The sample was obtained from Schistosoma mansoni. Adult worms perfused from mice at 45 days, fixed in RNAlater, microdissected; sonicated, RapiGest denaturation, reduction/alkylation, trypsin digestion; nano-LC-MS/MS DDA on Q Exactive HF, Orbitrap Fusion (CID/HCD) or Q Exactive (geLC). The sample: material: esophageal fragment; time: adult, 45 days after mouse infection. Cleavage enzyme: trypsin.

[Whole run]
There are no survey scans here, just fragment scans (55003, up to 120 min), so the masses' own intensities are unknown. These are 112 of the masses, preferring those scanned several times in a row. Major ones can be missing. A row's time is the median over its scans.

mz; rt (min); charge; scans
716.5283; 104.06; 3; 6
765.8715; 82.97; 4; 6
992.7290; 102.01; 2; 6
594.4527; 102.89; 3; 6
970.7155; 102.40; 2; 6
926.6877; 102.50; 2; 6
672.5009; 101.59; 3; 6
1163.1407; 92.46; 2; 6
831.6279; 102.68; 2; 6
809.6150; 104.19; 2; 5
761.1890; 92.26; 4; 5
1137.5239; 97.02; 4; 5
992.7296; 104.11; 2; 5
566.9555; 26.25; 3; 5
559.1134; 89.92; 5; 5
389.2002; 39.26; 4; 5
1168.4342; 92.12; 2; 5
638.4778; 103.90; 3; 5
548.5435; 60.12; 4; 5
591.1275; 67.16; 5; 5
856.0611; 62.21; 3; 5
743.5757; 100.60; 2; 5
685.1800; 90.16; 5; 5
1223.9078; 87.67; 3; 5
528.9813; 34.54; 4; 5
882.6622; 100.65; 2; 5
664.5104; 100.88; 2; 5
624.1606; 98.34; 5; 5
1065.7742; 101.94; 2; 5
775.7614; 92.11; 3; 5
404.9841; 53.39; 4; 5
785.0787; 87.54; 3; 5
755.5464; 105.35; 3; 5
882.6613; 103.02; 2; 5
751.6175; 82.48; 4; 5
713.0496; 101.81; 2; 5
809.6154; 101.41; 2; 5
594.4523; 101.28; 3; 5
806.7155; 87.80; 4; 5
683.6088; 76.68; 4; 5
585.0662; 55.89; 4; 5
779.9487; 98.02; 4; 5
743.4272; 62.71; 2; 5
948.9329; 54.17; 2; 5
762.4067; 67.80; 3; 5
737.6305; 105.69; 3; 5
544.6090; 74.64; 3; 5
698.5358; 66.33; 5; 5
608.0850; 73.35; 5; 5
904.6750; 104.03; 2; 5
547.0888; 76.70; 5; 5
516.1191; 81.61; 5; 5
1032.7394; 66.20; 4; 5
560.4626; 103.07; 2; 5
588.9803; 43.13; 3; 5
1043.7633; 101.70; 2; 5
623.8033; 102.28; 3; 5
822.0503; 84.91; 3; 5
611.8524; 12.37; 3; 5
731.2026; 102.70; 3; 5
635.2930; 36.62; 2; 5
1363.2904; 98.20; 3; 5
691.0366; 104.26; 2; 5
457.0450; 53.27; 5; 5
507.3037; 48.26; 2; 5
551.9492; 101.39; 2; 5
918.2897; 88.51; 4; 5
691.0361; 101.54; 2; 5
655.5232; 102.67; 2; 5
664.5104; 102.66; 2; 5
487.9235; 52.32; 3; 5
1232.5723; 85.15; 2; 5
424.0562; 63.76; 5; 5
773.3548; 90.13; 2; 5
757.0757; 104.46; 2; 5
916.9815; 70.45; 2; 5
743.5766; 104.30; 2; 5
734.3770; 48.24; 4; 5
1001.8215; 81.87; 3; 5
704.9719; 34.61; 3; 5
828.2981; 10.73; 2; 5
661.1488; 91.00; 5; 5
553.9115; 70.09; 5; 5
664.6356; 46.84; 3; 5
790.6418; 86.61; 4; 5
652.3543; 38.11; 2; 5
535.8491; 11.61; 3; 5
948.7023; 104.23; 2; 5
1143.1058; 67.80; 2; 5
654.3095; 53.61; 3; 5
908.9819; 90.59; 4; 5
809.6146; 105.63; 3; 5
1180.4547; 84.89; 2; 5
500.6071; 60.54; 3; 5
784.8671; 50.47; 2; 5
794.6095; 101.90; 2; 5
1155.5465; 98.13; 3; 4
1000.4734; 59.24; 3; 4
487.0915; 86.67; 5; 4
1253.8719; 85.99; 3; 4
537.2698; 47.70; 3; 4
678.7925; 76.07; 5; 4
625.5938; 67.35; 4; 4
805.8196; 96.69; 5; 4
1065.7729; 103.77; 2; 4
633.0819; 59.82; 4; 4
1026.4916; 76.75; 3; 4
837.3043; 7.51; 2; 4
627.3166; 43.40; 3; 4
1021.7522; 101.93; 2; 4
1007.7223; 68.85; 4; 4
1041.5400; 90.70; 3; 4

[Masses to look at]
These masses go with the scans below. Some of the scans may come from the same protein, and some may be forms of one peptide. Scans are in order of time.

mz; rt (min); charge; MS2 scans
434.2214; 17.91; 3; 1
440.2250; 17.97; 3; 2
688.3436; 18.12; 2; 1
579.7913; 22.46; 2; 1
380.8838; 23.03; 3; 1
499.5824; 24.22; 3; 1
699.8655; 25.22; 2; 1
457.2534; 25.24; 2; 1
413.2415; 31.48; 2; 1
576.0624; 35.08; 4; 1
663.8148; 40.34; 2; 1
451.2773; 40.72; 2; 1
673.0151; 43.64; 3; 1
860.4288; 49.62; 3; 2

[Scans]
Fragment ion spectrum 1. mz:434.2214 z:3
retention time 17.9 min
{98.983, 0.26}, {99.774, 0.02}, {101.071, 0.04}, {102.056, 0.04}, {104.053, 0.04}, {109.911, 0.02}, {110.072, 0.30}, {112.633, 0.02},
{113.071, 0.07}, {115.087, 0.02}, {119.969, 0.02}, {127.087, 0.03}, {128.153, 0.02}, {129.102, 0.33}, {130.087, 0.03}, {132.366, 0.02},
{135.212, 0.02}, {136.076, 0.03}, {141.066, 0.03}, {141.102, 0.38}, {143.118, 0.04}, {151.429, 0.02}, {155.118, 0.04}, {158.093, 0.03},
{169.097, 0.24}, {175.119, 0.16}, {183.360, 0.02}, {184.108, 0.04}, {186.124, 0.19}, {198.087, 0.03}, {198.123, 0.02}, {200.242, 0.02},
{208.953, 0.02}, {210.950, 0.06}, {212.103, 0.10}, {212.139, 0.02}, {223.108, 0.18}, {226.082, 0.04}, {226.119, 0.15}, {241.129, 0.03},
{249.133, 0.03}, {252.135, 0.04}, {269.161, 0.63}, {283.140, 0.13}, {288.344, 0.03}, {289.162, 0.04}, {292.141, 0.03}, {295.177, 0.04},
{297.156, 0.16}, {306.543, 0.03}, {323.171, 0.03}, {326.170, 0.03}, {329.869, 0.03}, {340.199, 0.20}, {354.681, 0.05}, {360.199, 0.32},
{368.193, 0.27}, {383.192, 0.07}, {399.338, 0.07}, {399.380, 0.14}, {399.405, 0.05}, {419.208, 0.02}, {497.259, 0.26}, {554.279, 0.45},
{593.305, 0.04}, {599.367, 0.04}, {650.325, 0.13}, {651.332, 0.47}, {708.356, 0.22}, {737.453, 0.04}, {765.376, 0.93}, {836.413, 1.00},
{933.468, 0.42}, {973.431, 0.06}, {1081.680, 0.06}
Marked peaks: 175.119 = y1 +R, 289.162 = y2 +N, 360.199 = y3 +A, 497.259 = y4 +H, 249.133 = y4++, 554.279 = y5 +G, 651.332 = y6 +P, 326.170 = y6++, 708.356 = y7 +G, 354.681 = y7++, 765.376 = y8 +G, 383.192 = y8++, 836.413 = y9 +A, 933.468 = y10 +P, 226.119 = b3 +GVS[-18.0106], 297.156 = b4 +A, 368.193 = b5 +A, 593.305 = b8 +PAG, 650.325 = b9 +G, 158.093 = y1-NH3, 129.102 = a2, 198.123 = a3, 269.161 = a4, 340.199 = a5, 113.071 = int(S[-18.0106]A-CO), 141.066 = int(S[-18.0106]A), 141.102 = int(VS[-18.0106]-CO), 169.097 = int(VS[-18.0106]), 212.103 = int(S[-18.0106]AA), 283.140 = int(PAGG), 292.141 = int(PGH), 110.072 = immonium H
Peptide call: GVS[-18.0106]AAPAGGPGHANR
Confidence in the match: very likely
Source protein: Paramyosin (A0A3Q0KIP4)

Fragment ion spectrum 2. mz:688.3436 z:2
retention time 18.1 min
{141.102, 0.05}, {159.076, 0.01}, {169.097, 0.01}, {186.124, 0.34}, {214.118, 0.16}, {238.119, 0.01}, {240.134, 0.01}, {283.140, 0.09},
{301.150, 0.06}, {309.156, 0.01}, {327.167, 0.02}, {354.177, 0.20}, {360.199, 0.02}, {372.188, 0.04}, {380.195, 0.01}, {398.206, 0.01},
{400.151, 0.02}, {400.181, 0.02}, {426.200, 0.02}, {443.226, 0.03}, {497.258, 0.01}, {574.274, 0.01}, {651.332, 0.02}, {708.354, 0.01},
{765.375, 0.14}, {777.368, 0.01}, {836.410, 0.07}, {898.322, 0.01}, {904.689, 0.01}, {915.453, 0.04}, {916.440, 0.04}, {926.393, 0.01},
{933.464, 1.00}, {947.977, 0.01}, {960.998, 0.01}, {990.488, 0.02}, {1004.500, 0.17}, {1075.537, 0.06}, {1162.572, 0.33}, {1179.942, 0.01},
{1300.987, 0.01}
Relative to scan 1, the neutral mass is about 75.03 Da heavier. The peaks in common include scan 1's y3, y4, y6, y7, y8, y9 and y10. Shifted by that mass: scan 1's b3 to 301.150, b4 to 372.188, b5 to 443.226.
Marked peaks: 360.199 = y3 +ANR, 497.258 = y4 +H, 651.332 = y6 +PG, 708.354 = y7 +G, 765.375 = y8 +G, 836.410 = y9 +A, 933.464 = y10 +P, 1004.500 = y11 +A, 1075.537 = y12 +A, 1162.572 = y13 +S, 214.118 = b2 +[+57.0215]-GV, 301.150 = b3 +S, 372.188 = b4 +A, 443.226 = b5 +A, 916.440 = y10-NH3, 283.140 = b3-H2O, 354.177 = b4-H2O, 186.124 = a2, 141.102 = int(AP-CO), 159.076 = int(SA), 169.097 = int(AP), 240.134 = int(AAP), 327.167 = int(SAAP), 380.195 = int(PAGGP)
Peptide call: [+57.0215]-GVSAAPAGGPGHANR
Confidence in the match: likely
Source protein: Paramyosin (A0A3Q0KIP4), if the peptide is right

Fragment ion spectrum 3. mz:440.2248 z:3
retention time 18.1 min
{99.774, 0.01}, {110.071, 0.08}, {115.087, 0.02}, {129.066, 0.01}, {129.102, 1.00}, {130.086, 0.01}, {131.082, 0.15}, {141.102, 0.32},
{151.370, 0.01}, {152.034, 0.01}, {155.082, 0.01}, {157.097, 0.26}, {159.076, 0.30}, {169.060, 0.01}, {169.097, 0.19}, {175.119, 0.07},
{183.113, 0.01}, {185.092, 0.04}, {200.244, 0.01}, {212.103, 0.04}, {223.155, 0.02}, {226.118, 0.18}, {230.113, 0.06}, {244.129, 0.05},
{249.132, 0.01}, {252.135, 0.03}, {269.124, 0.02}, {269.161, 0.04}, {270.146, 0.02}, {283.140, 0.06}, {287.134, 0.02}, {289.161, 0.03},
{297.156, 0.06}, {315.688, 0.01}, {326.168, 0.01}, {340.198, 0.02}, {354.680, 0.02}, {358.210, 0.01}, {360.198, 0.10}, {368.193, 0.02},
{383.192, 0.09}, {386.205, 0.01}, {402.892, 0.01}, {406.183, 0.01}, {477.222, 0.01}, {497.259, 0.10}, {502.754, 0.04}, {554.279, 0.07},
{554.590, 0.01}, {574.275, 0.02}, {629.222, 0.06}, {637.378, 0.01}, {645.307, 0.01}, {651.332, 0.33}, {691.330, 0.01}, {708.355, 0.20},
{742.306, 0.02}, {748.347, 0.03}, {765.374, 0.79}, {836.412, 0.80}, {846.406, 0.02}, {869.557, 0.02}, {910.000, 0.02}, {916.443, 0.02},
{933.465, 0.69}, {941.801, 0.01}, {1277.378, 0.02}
Relative to scan 1, the neutral mass is about 18.01 Da heavier. The peaks in common include that scan's y5, y6, y6++, y7, y7++, y8++, y9 and y10. Shifted by that mass: that scan's b3 to 244.129, b5 to 386.205.
Marked peaks: 175.119 = y1 +R, 289.161 = y2 +N, 360.198 = y3 +A, 497.259 = y4 +H, 249.132 = y4++, 554.279 = y5 +G, 651.332 = y6 +P, 326.168 = y6++, 708.355 = y7 +G, 354.680 = y7++, 383.192 = y8++ +G, 836.412 = y9 +A, 933.465 = y10 +P, 502.754 = y11++ +A, 157.097 = b2 +GV, 244.129 = b3 +S, 386.205 = b5 +AA, 691.330 = y7-NH3, 748.347 = y8-NH3, 916.443 = y10-NH3, 226.118 = b3-H2O, 297.156 = b4-H2O, 368.193 = b5-H2O, 129.102 = a2, 358.210 = a5, 129.066 = int(AG), 131.082 = int(SA-CO), 141.102 = int(AP-CO), 155.082 = int(GP), 159.076 = int(SA), 169.097 = int(AP), 212.103 = int(GGP), 230.113 = int(SAA), 269.124 = int(GGPG), 283.140 = int(PAGG), 477.222 = int(PGHAN), 110.071 = immonium H
Peptide call: GVSAAPAGGPGHANR
Confidence in the match: near certain
Source protein: Paramyosin (A0A3Q0KIP4)

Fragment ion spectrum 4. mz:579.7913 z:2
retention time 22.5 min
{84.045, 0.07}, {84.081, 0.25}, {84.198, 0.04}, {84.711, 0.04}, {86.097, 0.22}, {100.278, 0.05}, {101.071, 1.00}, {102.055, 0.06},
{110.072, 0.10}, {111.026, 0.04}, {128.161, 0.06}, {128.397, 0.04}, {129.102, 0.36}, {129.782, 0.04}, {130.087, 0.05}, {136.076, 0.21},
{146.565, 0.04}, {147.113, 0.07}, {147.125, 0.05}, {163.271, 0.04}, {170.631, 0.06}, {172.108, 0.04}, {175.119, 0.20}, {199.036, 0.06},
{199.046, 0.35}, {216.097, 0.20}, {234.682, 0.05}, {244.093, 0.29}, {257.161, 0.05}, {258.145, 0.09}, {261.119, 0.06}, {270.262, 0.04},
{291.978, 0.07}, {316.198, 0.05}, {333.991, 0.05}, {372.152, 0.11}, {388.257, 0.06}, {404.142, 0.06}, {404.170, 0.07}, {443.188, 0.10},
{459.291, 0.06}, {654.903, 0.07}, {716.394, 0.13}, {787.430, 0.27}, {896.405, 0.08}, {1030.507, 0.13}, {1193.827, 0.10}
Marked peaks: 147.113 = y1 +K, 388.257 = y3 +LQ, 459.291 = y4 +A, 716.394 = y6 +EQ, 787.430 = y7 +A, 1030.507 = y9 +DQ, 244.093 = b2 +[+57.0215]-AD, 372.152 = b3 +Q, 443.188 = b4 +A, 129.102 = y1-H2O, 130.087 = y1-NH3, 257.161 = y2-H2O, 258.145 = y2-NH3, 101.071 = a1, 216.097 = a2, 84.045 = immonium E-H2O, 84.081 = immonium K-NH3, 86.097 = immonium L/I, 102.055 = immonium E
Peptide call: [+57.0215]-ADQAEQALQK
Confidence in the match: very likely
Source protein: Paramyosin (A0A3Q0KIP4)

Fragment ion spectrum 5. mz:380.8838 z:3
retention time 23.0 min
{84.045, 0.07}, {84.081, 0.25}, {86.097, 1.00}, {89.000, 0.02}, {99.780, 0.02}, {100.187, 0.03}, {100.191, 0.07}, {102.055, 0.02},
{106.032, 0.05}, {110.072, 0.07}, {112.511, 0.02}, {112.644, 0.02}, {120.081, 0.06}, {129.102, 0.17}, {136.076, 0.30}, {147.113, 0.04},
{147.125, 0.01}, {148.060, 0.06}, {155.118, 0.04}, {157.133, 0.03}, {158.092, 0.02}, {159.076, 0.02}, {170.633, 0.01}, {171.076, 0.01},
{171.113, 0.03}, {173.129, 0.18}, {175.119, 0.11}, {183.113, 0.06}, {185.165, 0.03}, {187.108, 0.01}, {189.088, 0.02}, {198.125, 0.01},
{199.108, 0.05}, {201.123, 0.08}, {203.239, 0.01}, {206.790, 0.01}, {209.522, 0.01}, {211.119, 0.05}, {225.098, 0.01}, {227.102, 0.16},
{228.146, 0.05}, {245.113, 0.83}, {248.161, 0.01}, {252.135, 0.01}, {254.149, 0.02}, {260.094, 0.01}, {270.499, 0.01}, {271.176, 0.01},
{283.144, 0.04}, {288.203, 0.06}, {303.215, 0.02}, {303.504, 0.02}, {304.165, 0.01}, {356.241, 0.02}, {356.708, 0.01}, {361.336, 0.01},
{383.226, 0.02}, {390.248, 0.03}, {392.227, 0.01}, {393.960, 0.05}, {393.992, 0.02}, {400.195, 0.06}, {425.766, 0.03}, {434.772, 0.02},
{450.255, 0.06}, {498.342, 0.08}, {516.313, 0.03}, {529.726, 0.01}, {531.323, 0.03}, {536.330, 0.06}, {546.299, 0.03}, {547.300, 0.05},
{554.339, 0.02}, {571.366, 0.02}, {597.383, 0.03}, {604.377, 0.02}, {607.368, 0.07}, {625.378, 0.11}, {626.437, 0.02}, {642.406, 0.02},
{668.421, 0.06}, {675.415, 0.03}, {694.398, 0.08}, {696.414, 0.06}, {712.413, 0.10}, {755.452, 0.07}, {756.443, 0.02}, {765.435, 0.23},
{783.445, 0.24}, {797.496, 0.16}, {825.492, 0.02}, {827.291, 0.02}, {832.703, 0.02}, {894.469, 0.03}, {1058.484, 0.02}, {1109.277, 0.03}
Marked peaks: 148.060 = y1 +E, 245.113 = y2 +P, 228.146 = b2 +AR, 356.241 = b3 +K, 554.339 = b5 +PT, 625.378 = b6 +A, 712.413 = b7 +S, 356.708 = b7++, 825.492 = b8 +L, 227.102 = y2-H2O, 211.119 = b2-NH3, 536.330 = b5-H2O, 607.368 = b6-H2O, 694.398 = b7-H2O, 597.383 = a6, 797.496 = a8, 159.076 = int(AS), 171.113 = int(PT-CO), 173.129 = int(SL-CO), 183.113 = int(SL-H2O), 199.108 = int(PT), 201.123 = int(SL), 84.045 = immonium E-H2O, 84.081 = immonium K-NH3, 86.097 = immonium L/I, 102.055 = immonium E
Peptide call: ARKPTASLAPE
Confidence in the match: near certain
Source protein: Paramyosin (A0A3Q0KIP4)

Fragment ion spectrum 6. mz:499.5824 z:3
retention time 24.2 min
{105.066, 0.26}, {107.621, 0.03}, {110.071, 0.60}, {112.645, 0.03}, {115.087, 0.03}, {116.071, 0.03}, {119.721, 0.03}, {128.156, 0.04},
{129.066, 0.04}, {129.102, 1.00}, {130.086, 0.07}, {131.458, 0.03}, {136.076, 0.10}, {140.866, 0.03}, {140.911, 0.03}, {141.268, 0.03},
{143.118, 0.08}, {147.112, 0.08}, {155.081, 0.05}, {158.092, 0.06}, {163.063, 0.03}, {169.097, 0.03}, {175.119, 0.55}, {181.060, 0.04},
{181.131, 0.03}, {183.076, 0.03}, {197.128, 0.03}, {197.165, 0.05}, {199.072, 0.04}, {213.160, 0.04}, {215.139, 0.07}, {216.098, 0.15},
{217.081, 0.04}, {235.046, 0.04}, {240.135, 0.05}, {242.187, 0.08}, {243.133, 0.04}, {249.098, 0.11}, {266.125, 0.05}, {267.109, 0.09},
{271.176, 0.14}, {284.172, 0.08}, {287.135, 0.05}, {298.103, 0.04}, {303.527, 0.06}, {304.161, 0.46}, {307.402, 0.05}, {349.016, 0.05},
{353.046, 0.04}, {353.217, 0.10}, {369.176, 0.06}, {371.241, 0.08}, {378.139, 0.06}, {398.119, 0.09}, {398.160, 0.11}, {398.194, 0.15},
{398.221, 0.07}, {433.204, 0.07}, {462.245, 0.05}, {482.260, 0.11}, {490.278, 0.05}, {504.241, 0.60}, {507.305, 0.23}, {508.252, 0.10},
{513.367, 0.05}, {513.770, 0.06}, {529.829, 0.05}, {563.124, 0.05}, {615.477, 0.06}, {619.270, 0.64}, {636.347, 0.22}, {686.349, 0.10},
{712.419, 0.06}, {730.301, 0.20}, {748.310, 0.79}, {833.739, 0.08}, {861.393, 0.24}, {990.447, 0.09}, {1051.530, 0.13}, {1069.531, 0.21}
Marked peaks: 175.119 = y1 +R, 304.161 = y2 +E, 433.204 = y3 +E, 504.241 = y4 +A, 619.270 = y5 +D, 748.310 = y6 +E, 861.393 = y7 +I, 990.447 = y8 +E, 242.187 = b2 +KI, 507.305 = b4 +QH, 636.347 = b5 +E, 158.092 = y1-NH3, 287.135 = y2-NH3, 730.301 = y6-H2O, 353.217 = b3-NH3, 490.278 = b4-NH3, 215.139 = int(EI-CO), 243.133 = int(EI), 249.098 = int(HE-H2O), 266.125 = int(QH), 267.109 = int(HE), 508.252 = int(IQHE), 110.071 = immonium H
Peptide call: KIQHEIEDAEER
Confidence in the match: near certain
Source protein: Paramyosin (A0A3Q0KIP4)

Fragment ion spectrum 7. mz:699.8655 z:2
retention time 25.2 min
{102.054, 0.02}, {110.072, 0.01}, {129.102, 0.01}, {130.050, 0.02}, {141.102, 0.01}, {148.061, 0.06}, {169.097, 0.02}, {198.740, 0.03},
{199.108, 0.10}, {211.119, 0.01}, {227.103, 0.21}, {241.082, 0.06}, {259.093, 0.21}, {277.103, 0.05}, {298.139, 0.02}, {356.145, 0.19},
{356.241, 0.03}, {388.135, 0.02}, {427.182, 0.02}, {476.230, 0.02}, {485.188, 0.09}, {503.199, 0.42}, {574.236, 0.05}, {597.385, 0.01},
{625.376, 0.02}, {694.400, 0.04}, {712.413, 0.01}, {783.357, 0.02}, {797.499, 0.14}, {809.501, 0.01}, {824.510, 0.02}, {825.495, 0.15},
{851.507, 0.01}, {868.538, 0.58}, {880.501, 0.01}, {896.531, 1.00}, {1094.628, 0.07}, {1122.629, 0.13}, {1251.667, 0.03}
Against scan 5, the neutral mass is about 258.09 Da heavier. Shared peaks include scan 5's b3, b6, b7, b8 and y1. Shifted by that mass: that scan's y2 to 503.199 (y4 here).
Marked peaks: 148.061 = y1 +E, 277.103 = y2 +E, 503.199 = y4 +PE, 574.236 = y5 +A, 356.241 = b3 +ARK, 625.376 = b6 +PTA, 712.413 = b7 +S, 825.495 = b8 +L, 896.531 = b9 +A, 1122.629 = b11 +PE, 1251.667 = b12 +E, 130.050 = y1-H2O, 259.093 = y2-H2O, 388.135 = y3-H2O, 485.188 = y4-H2O, 211.119 = b2-NH3, 694.400 = b7-H2O, 597.385 = a6, 797.499 = a8, 868.538 = a9, 1094.628 = a11, 141.102 = int(AP-CO), 169.097 = int(AP), 199.108 = int(PT), 227.103 = int(PE), 298.139 = int(APE), 356.145 = int(PEE), 427.182 = int(APEE), 102.054 = immonium E
Peptide call: ARKPTASLAPEEE
Confidence in the match: near certain
Source protein: Paramyosin (A0A3Q0KIP4)

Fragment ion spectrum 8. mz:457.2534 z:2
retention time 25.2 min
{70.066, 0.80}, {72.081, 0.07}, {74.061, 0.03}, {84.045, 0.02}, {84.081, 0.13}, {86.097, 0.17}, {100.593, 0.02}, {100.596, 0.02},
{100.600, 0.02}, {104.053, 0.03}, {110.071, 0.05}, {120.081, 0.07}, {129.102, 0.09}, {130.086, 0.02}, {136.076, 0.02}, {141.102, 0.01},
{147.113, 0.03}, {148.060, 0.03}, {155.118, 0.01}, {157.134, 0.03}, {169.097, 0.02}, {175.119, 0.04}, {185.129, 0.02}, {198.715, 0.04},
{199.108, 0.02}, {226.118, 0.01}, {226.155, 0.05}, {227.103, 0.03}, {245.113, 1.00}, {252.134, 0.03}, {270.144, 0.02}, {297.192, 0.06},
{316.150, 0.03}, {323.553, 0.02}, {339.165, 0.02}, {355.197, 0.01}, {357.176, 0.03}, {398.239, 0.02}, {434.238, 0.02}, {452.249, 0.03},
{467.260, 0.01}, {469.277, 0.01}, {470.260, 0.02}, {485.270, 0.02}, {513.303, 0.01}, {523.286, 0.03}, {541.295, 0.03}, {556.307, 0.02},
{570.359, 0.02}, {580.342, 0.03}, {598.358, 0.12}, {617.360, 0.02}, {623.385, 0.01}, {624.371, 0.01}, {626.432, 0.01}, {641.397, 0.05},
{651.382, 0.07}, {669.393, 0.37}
Compared with scan 5, the neutral mass is about 227.14 Da lighter. The peaks in common include scan 5's y1 and y2. Moved by the same mass: scan 5's b6 to 398.239 (b4 here), b7 to 485.270 (b5 here), b8 to 598.358 (b6 here).
Marked peaks: 148.060 = y1 +E, 245.113 = y2 +P, 316.150 = y3 +A, 226.155 = b2 +KP, 398.239 = b4 +TA, 485.270 = b5 +S, 598.358 = b6 +L, 669.393 = b7 +A, 227.103 = y2-H2O, 467.260 = b5-H2O, 580.342 = b6-H2O, 651.382 = b7-H2O, 570.359 = a6, 641.397 = a7, 141.102 = int(AP-CO), 157.134 = int(LA-CO), 169.097 = int(AP), 185.129 = int(LA), 199.108 = int(PT), 252.134 = int(PTA-H2O), 270.144 = int(PTA), 357.176 = int(PTAS), 470.260 = int(PTASL), 541.295 = int(PTASLA), 70.066 = immonium P, 74.061 = immonium T, 84.045 = immonium E-H2O, 84.081 = immonium K-NH3, 86.097 = immonium L/I
Peptide call: KPTASLAPE
Confidence in the match: near certain
Source protein: Paramyosin (A0A3Q0KIP4)

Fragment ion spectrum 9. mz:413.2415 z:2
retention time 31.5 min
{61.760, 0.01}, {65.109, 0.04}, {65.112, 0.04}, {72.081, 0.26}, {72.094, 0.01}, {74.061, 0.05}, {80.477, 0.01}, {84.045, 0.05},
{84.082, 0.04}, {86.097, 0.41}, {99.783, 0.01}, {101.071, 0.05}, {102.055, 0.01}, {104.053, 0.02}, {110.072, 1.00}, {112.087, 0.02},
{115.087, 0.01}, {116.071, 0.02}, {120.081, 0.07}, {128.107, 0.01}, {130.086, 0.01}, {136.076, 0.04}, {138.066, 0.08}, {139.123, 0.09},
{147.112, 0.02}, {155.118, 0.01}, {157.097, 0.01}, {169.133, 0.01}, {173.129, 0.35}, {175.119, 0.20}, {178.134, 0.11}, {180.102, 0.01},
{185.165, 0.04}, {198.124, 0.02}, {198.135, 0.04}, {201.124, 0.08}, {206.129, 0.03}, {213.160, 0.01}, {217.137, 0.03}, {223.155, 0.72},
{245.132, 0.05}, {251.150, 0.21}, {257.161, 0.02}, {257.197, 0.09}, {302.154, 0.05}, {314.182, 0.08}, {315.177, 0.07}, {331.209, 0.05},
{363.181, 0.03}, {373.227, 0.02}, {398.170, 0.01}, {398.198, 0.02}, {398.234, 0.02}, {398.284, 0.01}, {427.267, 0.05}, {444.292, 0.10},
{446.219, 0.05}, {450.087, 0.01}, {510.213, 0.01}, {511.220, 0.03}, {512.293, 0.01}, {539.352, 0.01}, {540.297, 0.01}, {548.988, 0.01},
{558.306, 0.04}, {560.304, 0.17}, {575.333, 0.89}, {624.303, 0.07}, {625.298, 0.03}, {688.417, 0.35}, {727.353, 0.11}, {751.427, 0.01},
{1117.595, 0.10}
Marked peaks: 175.119 = y1 +R, 331.209 = y3 +GV, 444.292 = y4 +L, 575.333 = y5 +M, 688.417 = y6 +I, 251.150 = b2 +HI, 257.161 = y2-NH3, 314.182 = y3-NH3, 427.267 = y4-NH3, 558.306 = y5-NH3, 223.155 = a2, 157.097 = int(GV), 217.137 = int(IM-CO), 245.132 = int(IM), 302.154 = int(MLG), 72.081 = immonium V, 86.097 = immonium L/I, 104.053 = immonium M, 110.072 = immonium H, 112.087 = immonium R-NH3
Peptide call: HIMLGVR
Confidence in the match: near certain
Source protein: Histone H2A (G4VN61)

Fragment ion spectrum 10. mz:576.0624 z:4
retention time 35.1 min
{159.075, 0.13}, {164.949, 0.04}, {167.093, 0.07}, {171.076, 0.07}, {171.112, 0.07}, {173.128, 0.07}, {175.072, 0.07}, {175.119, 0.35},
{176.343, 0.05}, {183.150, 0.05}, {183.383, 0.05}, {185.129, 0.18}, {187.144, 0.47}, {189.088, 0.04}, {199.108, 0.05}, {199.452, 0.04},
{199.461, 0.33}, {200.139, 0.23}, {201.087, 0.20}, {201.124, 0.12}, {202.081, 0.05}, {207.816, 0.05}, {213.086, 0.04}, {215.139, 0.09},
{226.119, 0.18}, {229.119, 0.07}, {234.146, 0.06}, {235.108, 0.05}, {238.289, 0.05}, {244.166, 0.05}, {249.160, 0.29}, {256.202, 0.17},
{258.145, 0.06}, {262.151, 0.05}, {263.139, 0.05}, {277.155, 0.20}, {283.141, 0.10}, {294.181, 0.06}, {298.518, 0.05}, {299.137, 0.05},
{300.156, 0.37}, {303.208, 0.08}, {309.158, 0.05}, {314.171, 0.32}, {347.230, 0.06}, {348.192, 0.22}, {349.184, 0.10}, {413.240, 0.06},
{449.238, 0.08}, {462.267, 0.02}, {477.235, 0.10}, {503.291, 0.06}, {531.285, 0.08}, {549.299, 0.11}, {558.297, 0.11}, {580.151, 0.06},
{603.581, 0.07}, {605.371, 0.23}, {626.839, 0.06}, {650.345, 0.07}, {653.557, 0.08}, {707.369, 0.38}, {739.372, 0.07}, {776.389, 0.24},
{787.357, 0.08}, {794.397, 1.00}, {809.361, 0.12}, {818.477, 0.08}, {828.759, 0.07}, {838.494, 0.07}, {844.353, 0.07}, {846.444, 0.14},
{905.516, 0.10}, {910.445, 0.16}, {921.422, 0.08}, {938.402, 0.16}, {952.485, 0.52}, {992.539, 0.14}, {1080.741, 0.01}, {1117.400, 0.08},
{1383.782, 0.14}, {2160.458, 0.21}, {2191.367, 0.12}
Marked peaks: 175.119 = y1 +R, 262.151 = y2 +S, 349.184 = y3 +S, 462.267 = y4 +L, 549.299 = y5 +S, 650.345 = y6 +T, 707.369 = y7 +G, 794.397 = y8 +S, 626.839 = b13++, 531.285 = y5-H2O, 776.389 = y8-H2O, 838.494 = b8-H2O, 258.145 = int(ISG), 283.141 = int(PGQ), 299.137 = int(NSP)
Peptide call: RKGVLTNSPGQGGAAISGTSLSSR
Confidence in the match: very likely
Source protein: Histone H2A (G4VN61)

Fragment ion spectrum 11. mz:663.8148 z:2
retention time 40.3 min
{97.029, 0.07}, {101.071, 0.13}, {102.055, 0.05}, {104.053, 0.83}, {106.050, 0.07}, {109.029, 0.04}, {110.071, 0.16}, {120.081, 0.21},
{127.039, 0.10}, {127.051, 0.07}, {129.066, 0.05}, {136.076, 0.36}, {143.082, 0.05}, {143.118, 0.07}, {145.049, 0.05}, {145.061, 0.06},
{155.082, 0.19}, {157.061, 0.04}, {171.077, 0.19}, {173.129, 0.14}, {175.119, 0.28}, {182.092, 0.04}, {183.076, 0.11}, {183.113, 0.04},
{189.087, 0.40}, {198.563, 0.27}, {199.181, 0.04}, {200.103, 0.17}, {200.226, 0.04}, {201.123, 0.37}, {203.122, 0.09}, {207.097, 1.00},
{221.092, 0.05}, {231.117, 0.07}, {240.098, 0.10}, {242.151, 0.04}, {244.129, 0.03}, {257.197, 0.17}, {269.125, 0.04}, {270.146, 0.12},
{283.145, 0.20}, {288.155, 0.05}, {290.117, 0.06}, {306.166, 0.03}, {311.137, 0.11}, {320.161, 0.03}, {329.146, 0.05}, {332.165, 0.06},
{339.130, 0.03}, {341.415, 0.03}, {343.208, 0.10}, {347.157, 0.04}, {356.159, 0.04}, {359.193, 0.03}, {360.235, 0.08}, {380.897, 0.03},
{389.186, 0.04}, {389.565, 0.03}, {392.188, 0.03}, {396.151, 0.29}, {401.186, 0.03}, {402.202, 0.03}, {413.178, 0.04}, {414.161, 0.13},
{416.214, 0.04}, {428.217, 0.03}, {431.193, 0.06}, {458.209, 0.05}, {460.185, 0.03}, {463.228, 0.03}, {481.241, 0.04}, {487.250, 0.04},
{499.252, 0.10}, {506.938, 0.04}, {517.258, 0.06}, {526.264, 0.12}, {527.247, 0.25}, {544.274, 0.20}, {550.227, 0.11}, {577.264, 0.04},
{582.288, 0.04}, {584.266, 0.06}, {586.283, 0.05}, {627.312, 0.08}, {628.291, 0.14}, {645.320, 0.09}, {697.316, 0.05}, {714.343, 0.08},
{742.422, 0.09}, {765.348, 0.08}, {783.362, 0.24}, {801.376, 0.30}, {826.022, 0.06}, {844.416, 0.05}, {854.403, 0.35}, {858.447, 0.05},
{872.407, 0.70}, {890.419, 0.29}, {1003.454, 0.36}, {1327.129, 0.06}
Marked peaks: 106.050 = y1 +S, 207.097 = y2 +T, 306.166 = y3 +V, 783.362 = y8, 200.103 = b2 +QA, 431.193 = b5 +SSG, 544.274 = b6 +I, 645.320 = b7 +T, 890.419 = b10 +SSA, 189.087 = y2-H2O, 288.155 = y3-H2O, 577.264 = y6-H2O, 765.348 = y8-H2O, 182.092 = b2-H2O, 183.076 = b2-NH3, 269.125 = b3-H2O, 356.159 = b4-H2O, 413.178 = b5-H2O, 414.161 = b5-NH3, 526.264 = b6-H2O, 527.247 = b6-NH3, 627.312 = b7-H2O, 628.291 = b7-NH3, 714.343 = b8-H2O, 801.376 = b9-H2O, 872.407 = b10-H2O, 1003.454 = b11-H2O, 101.071 = a1, 127.051 = int(SG-H2O), 145.061 = int(SG), 173.129 = int(VT-CO), 183.113 = int(VT-H2O), 201.123 = int(VT), 203.122 = int(MV-CO), 231.117 = int(MV), 290.117 = int(SAM), 332.165 = int(MVT), 347.157 = int(TSSA), 359.193 = int(SGIT), 389.186 = int(SAMV), 104.053 = immonium M
Peptide call: QASSGITSSAMVTS
Confidence in the match: near certain
Source protein: Histone H2A (G4VN61)

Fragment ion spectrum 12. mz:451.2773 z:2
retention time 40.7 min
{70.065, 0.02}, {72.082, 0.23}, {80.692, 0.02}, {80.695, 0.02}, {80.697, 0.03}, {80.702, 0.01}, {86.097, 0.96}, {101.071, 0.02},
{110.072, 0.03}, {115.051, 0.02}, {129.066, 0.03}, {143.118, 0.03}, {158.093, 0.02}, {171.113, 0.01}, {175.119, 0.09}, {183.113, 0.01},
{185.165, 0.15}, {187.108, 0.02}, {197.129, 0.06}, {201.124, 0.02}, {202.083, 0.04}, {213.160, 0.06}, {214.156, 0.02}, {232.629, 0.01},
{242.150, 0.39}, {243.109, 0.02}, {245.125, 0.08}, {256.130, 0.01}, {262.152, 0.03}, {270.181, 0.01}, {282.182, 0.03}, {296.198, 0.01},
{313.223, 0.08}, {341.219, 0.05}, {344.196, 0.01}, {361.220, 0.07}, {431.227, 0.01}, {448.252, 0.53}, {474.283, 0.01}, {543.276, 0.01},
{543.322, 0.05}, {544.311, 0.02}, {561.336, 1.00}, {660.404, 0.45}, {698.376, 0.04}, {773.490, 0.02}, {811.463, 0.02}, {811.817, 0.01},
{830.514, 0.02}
Marked peaks: 175.119 = y1 +R, 262.152 = y2 +S, 361.220 = y3 +V, 448.252 = y4 +S, 561.336 = y5 +I, 660.404 = y6 +V, 773.490 = y7 +L, 830.514 = y8 +G, 129.066 = b2 +AG, 242.150 = b3 +L, 341.219 = b4 +V, 158.093 = y1-NH3, 245.125 = y2-NH3, 344.196 = y3-NH3, 431.227 = y4-NH3, 543.322 = y5-H2O, 544.311 = y5-NH3, 101.071 = a2, 214.156 = a3, 313.223 = a4, 143.118 = int(GL-CO), 171.113 = int(GL), 183.113 = int(IS-H2O), 185.165 = int(LV-CO), 187.108 = int(SV), 201.124 = int(IS), 213.160 = int(LV), 270.181 = int(GLV), 72.082 = immonium V, 86.097 = immonium L/I
Peptide call: AGLVISVSR
Confidence in the match: near certain
Source protein: Histone H2A (G4VN61)

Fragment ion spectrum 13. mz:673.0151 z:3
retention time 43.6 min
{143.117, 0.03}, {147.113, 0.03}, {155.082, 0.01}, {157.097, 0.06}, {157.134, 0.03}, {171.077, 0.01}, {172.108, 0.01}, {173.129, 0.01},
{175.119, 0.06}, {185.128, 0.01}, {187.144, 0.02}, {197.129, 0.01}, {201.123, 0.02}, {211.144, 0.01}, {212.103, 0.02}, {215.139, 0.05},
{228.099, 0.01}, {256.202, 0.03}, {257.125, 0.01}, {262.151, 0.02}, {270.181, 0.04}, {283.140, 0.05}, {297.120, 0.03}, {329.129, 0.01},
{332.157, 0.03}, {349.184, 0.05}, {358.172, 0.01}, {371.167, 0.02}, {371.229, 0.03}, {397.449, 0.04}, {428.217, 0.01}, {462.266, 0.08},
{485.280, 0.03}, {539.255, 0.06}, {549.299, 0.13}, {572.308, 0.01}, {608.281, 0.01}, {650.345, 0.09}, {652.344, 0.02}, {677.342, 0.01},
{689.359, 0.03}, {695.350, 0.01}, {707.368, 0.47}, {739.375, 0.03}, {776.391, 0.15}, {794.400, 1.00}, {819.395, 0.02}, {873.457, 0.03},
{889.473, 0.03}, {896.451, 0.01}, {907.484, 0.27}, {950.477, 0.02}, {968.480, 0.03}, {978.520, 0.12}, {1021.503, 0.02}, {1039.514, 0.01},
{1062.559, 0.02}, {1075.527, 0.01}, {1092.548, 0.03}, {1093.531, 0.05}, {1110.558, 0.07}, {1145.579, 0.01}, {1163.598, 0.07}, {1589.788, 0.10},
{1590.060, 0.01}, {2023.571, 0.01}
Against scan 10, the neutral mass is about 284.20 Da lighter. Shared peaks include scan 10's y1, y2, y3, y4, y5, y6, y7 and y8.
Marked peaks: 175.119 = y1 +R, 262.151 = y2 +S, 349.184 = y3 +S, 462.266 = y4 +L, 549.299 = y5 +S, 650.345 = y6 +T, 707.368 = y7 +G, 794.400 = y8 +S, 907.484 = y9 +I, 978.520 = y10 +A, 1163.598 = y13 +GGA, 157.097 = b2 +GV, 270.181 = b3 +L, 371.229 = b4 +T, 572.308 = b6 +NS, 968.480 = b11, 1039.514 = b12 +A, 1110.558 = b13 +A, 332.157 = y3-NH3, 689.359 = y7-H2O, 776.391 = y8-H2O, 889.473 = y9-H2O, 950.477 = b11-H2O, 1021.503 = b12-H2O, 1092.548 = b13-H2O, 1093.531 = b13-NH3, 155.082 = int(PG), 157.134 = int(AI-CO), 173.129 = int(IS-CO), 185.128 = int(AI), 187.144 = int(LT-CO), 197.129 = int(LT-H2O), 201.123 = int(IS), 215.139 = int(LT), 257.125 = int(GGAA), 283.140 = int(PGQ)
Peptide call: GVLTNSPGQGGAAISGTSLSSR
Confidence in the match: near certain
Source protein: Histone H2A (G4VN61)

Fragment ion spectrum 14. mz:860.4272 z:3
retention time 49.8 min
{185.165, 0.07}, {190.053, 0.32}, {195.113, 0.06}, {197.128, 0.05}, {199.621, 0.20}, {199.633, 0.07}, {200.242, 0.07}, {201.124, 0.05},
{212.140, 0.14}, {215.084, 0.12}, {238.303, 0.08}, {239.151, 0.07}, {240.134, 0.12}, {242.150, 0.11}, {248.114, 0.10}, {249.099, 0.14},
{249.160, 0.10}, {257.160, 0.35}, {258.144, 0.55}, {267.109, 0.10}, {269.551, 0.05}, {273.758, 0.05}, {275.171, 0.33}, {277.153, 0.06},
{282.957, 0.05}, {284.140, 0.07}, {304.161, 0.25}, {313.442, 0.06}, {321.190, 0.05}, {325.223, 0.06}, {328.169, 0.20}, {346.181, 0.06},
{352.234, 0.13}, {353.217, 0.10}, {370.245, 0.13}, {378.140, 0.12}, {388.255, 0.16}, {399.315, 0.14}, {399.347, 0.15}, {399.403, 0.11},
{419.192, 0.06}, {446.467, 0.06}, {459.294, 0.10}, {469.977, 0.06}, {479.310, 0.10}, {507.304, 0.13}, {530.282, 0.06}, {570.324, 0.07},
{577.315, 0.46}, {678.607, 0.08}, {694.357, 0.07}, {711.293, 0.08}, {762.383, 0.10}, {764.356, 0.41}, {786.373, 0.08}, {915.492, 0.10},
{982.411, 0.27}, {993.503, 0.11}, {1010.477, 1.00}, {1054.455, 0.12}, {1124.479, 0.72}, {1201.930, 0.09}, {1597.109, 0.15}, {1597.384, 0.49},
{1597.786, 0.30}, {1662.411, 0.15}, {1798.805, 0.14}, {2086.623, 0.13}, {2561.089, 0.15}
Marked peaks: 275.171 = y2 +QK, 388.255 = y3 +L, 459.294 = y4 +A, 915.492 = y8, 370.245 = b3 +KIQ, 507.304 = b4 +H, 993.503 = b8, 257.160 = y2-H2O, 258.144 = y2-NH3, 570.324 = y5-NH3, 352.234 = b3-H2O, 353.217 = b3-NH3, 479.310 = a4
Peptide call: KIQHEIEDAEERADQAEQALQK
Confidence in the match: very likely
Source protein: Paramyosin (A0A3Q0KIP4)

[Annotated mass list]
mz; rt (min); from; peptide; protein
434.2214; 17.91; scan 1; GVS[-18.0106]AAPAGGPGHANR; Paramyosin (A0A3Q0KIP4)
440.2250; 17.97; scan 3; GVSAAPAGGPGHANR; Paramyosin (A0A3Q0KIP4)
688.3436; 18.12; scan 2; [+57.0215]-GVSAAPAGGPGHANR (uncertain); Paramyosin (A0A3Q0KIP4), if the peptide is right
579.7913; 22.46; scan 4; [+57.0215]-ADQAEQALQK; Paramyosin (A0A3Q0KIP4)
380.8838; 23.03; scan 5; ARKPTASLAPE; Paramyosin (A0A3Q0KIP4)
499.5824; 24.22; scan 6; KIQHEIEDAEER; Paramyosin (A0A3Q0KIP4)
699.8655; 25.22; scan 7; ARKPTASLAPEEE; Paramyosin (A0A3Q0KIP4)
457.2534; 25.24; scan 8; KPTASLAPE; Paramyosin (A0A3Q0KIP4)
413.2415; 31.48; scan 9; HIMLGVR; Histone H2A (G4VN61)
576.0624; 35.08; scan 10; RKGVLTNSPGQGGAAISGTSLSSR; Histone H2A (G4VN61)
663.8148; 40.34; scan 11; QASSGITSSAMVTS; Histone H2A (G4VN61)
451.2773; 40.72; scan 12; AGLVISVSR; Histone H2A (G4VN61)
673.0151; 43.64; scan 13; GVLTNSPGQGGAAISGTSLSSR; Histone H2A (G4VN61)
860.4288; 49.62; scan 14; KIQHEIEDAEERADQAEQALQK; Paramyosin (A0A3Q0KIP4)

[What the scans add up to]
- Scans 1, 3, 4, 5, 6, 7, 8 and 14: 7 peptides of Paramyosin (A0A3Q0KIP4). These scans cover residues 1884-1905 and 1919-1946 of its 1946 residues. Scan 2 may belong here too.
- Scans 9, 10, 11, 12 and 13: 5 peptides of Histone H2A (G4VN61). These scans cover residues 22-30, 83-89 and 119-156 of its 156 residues.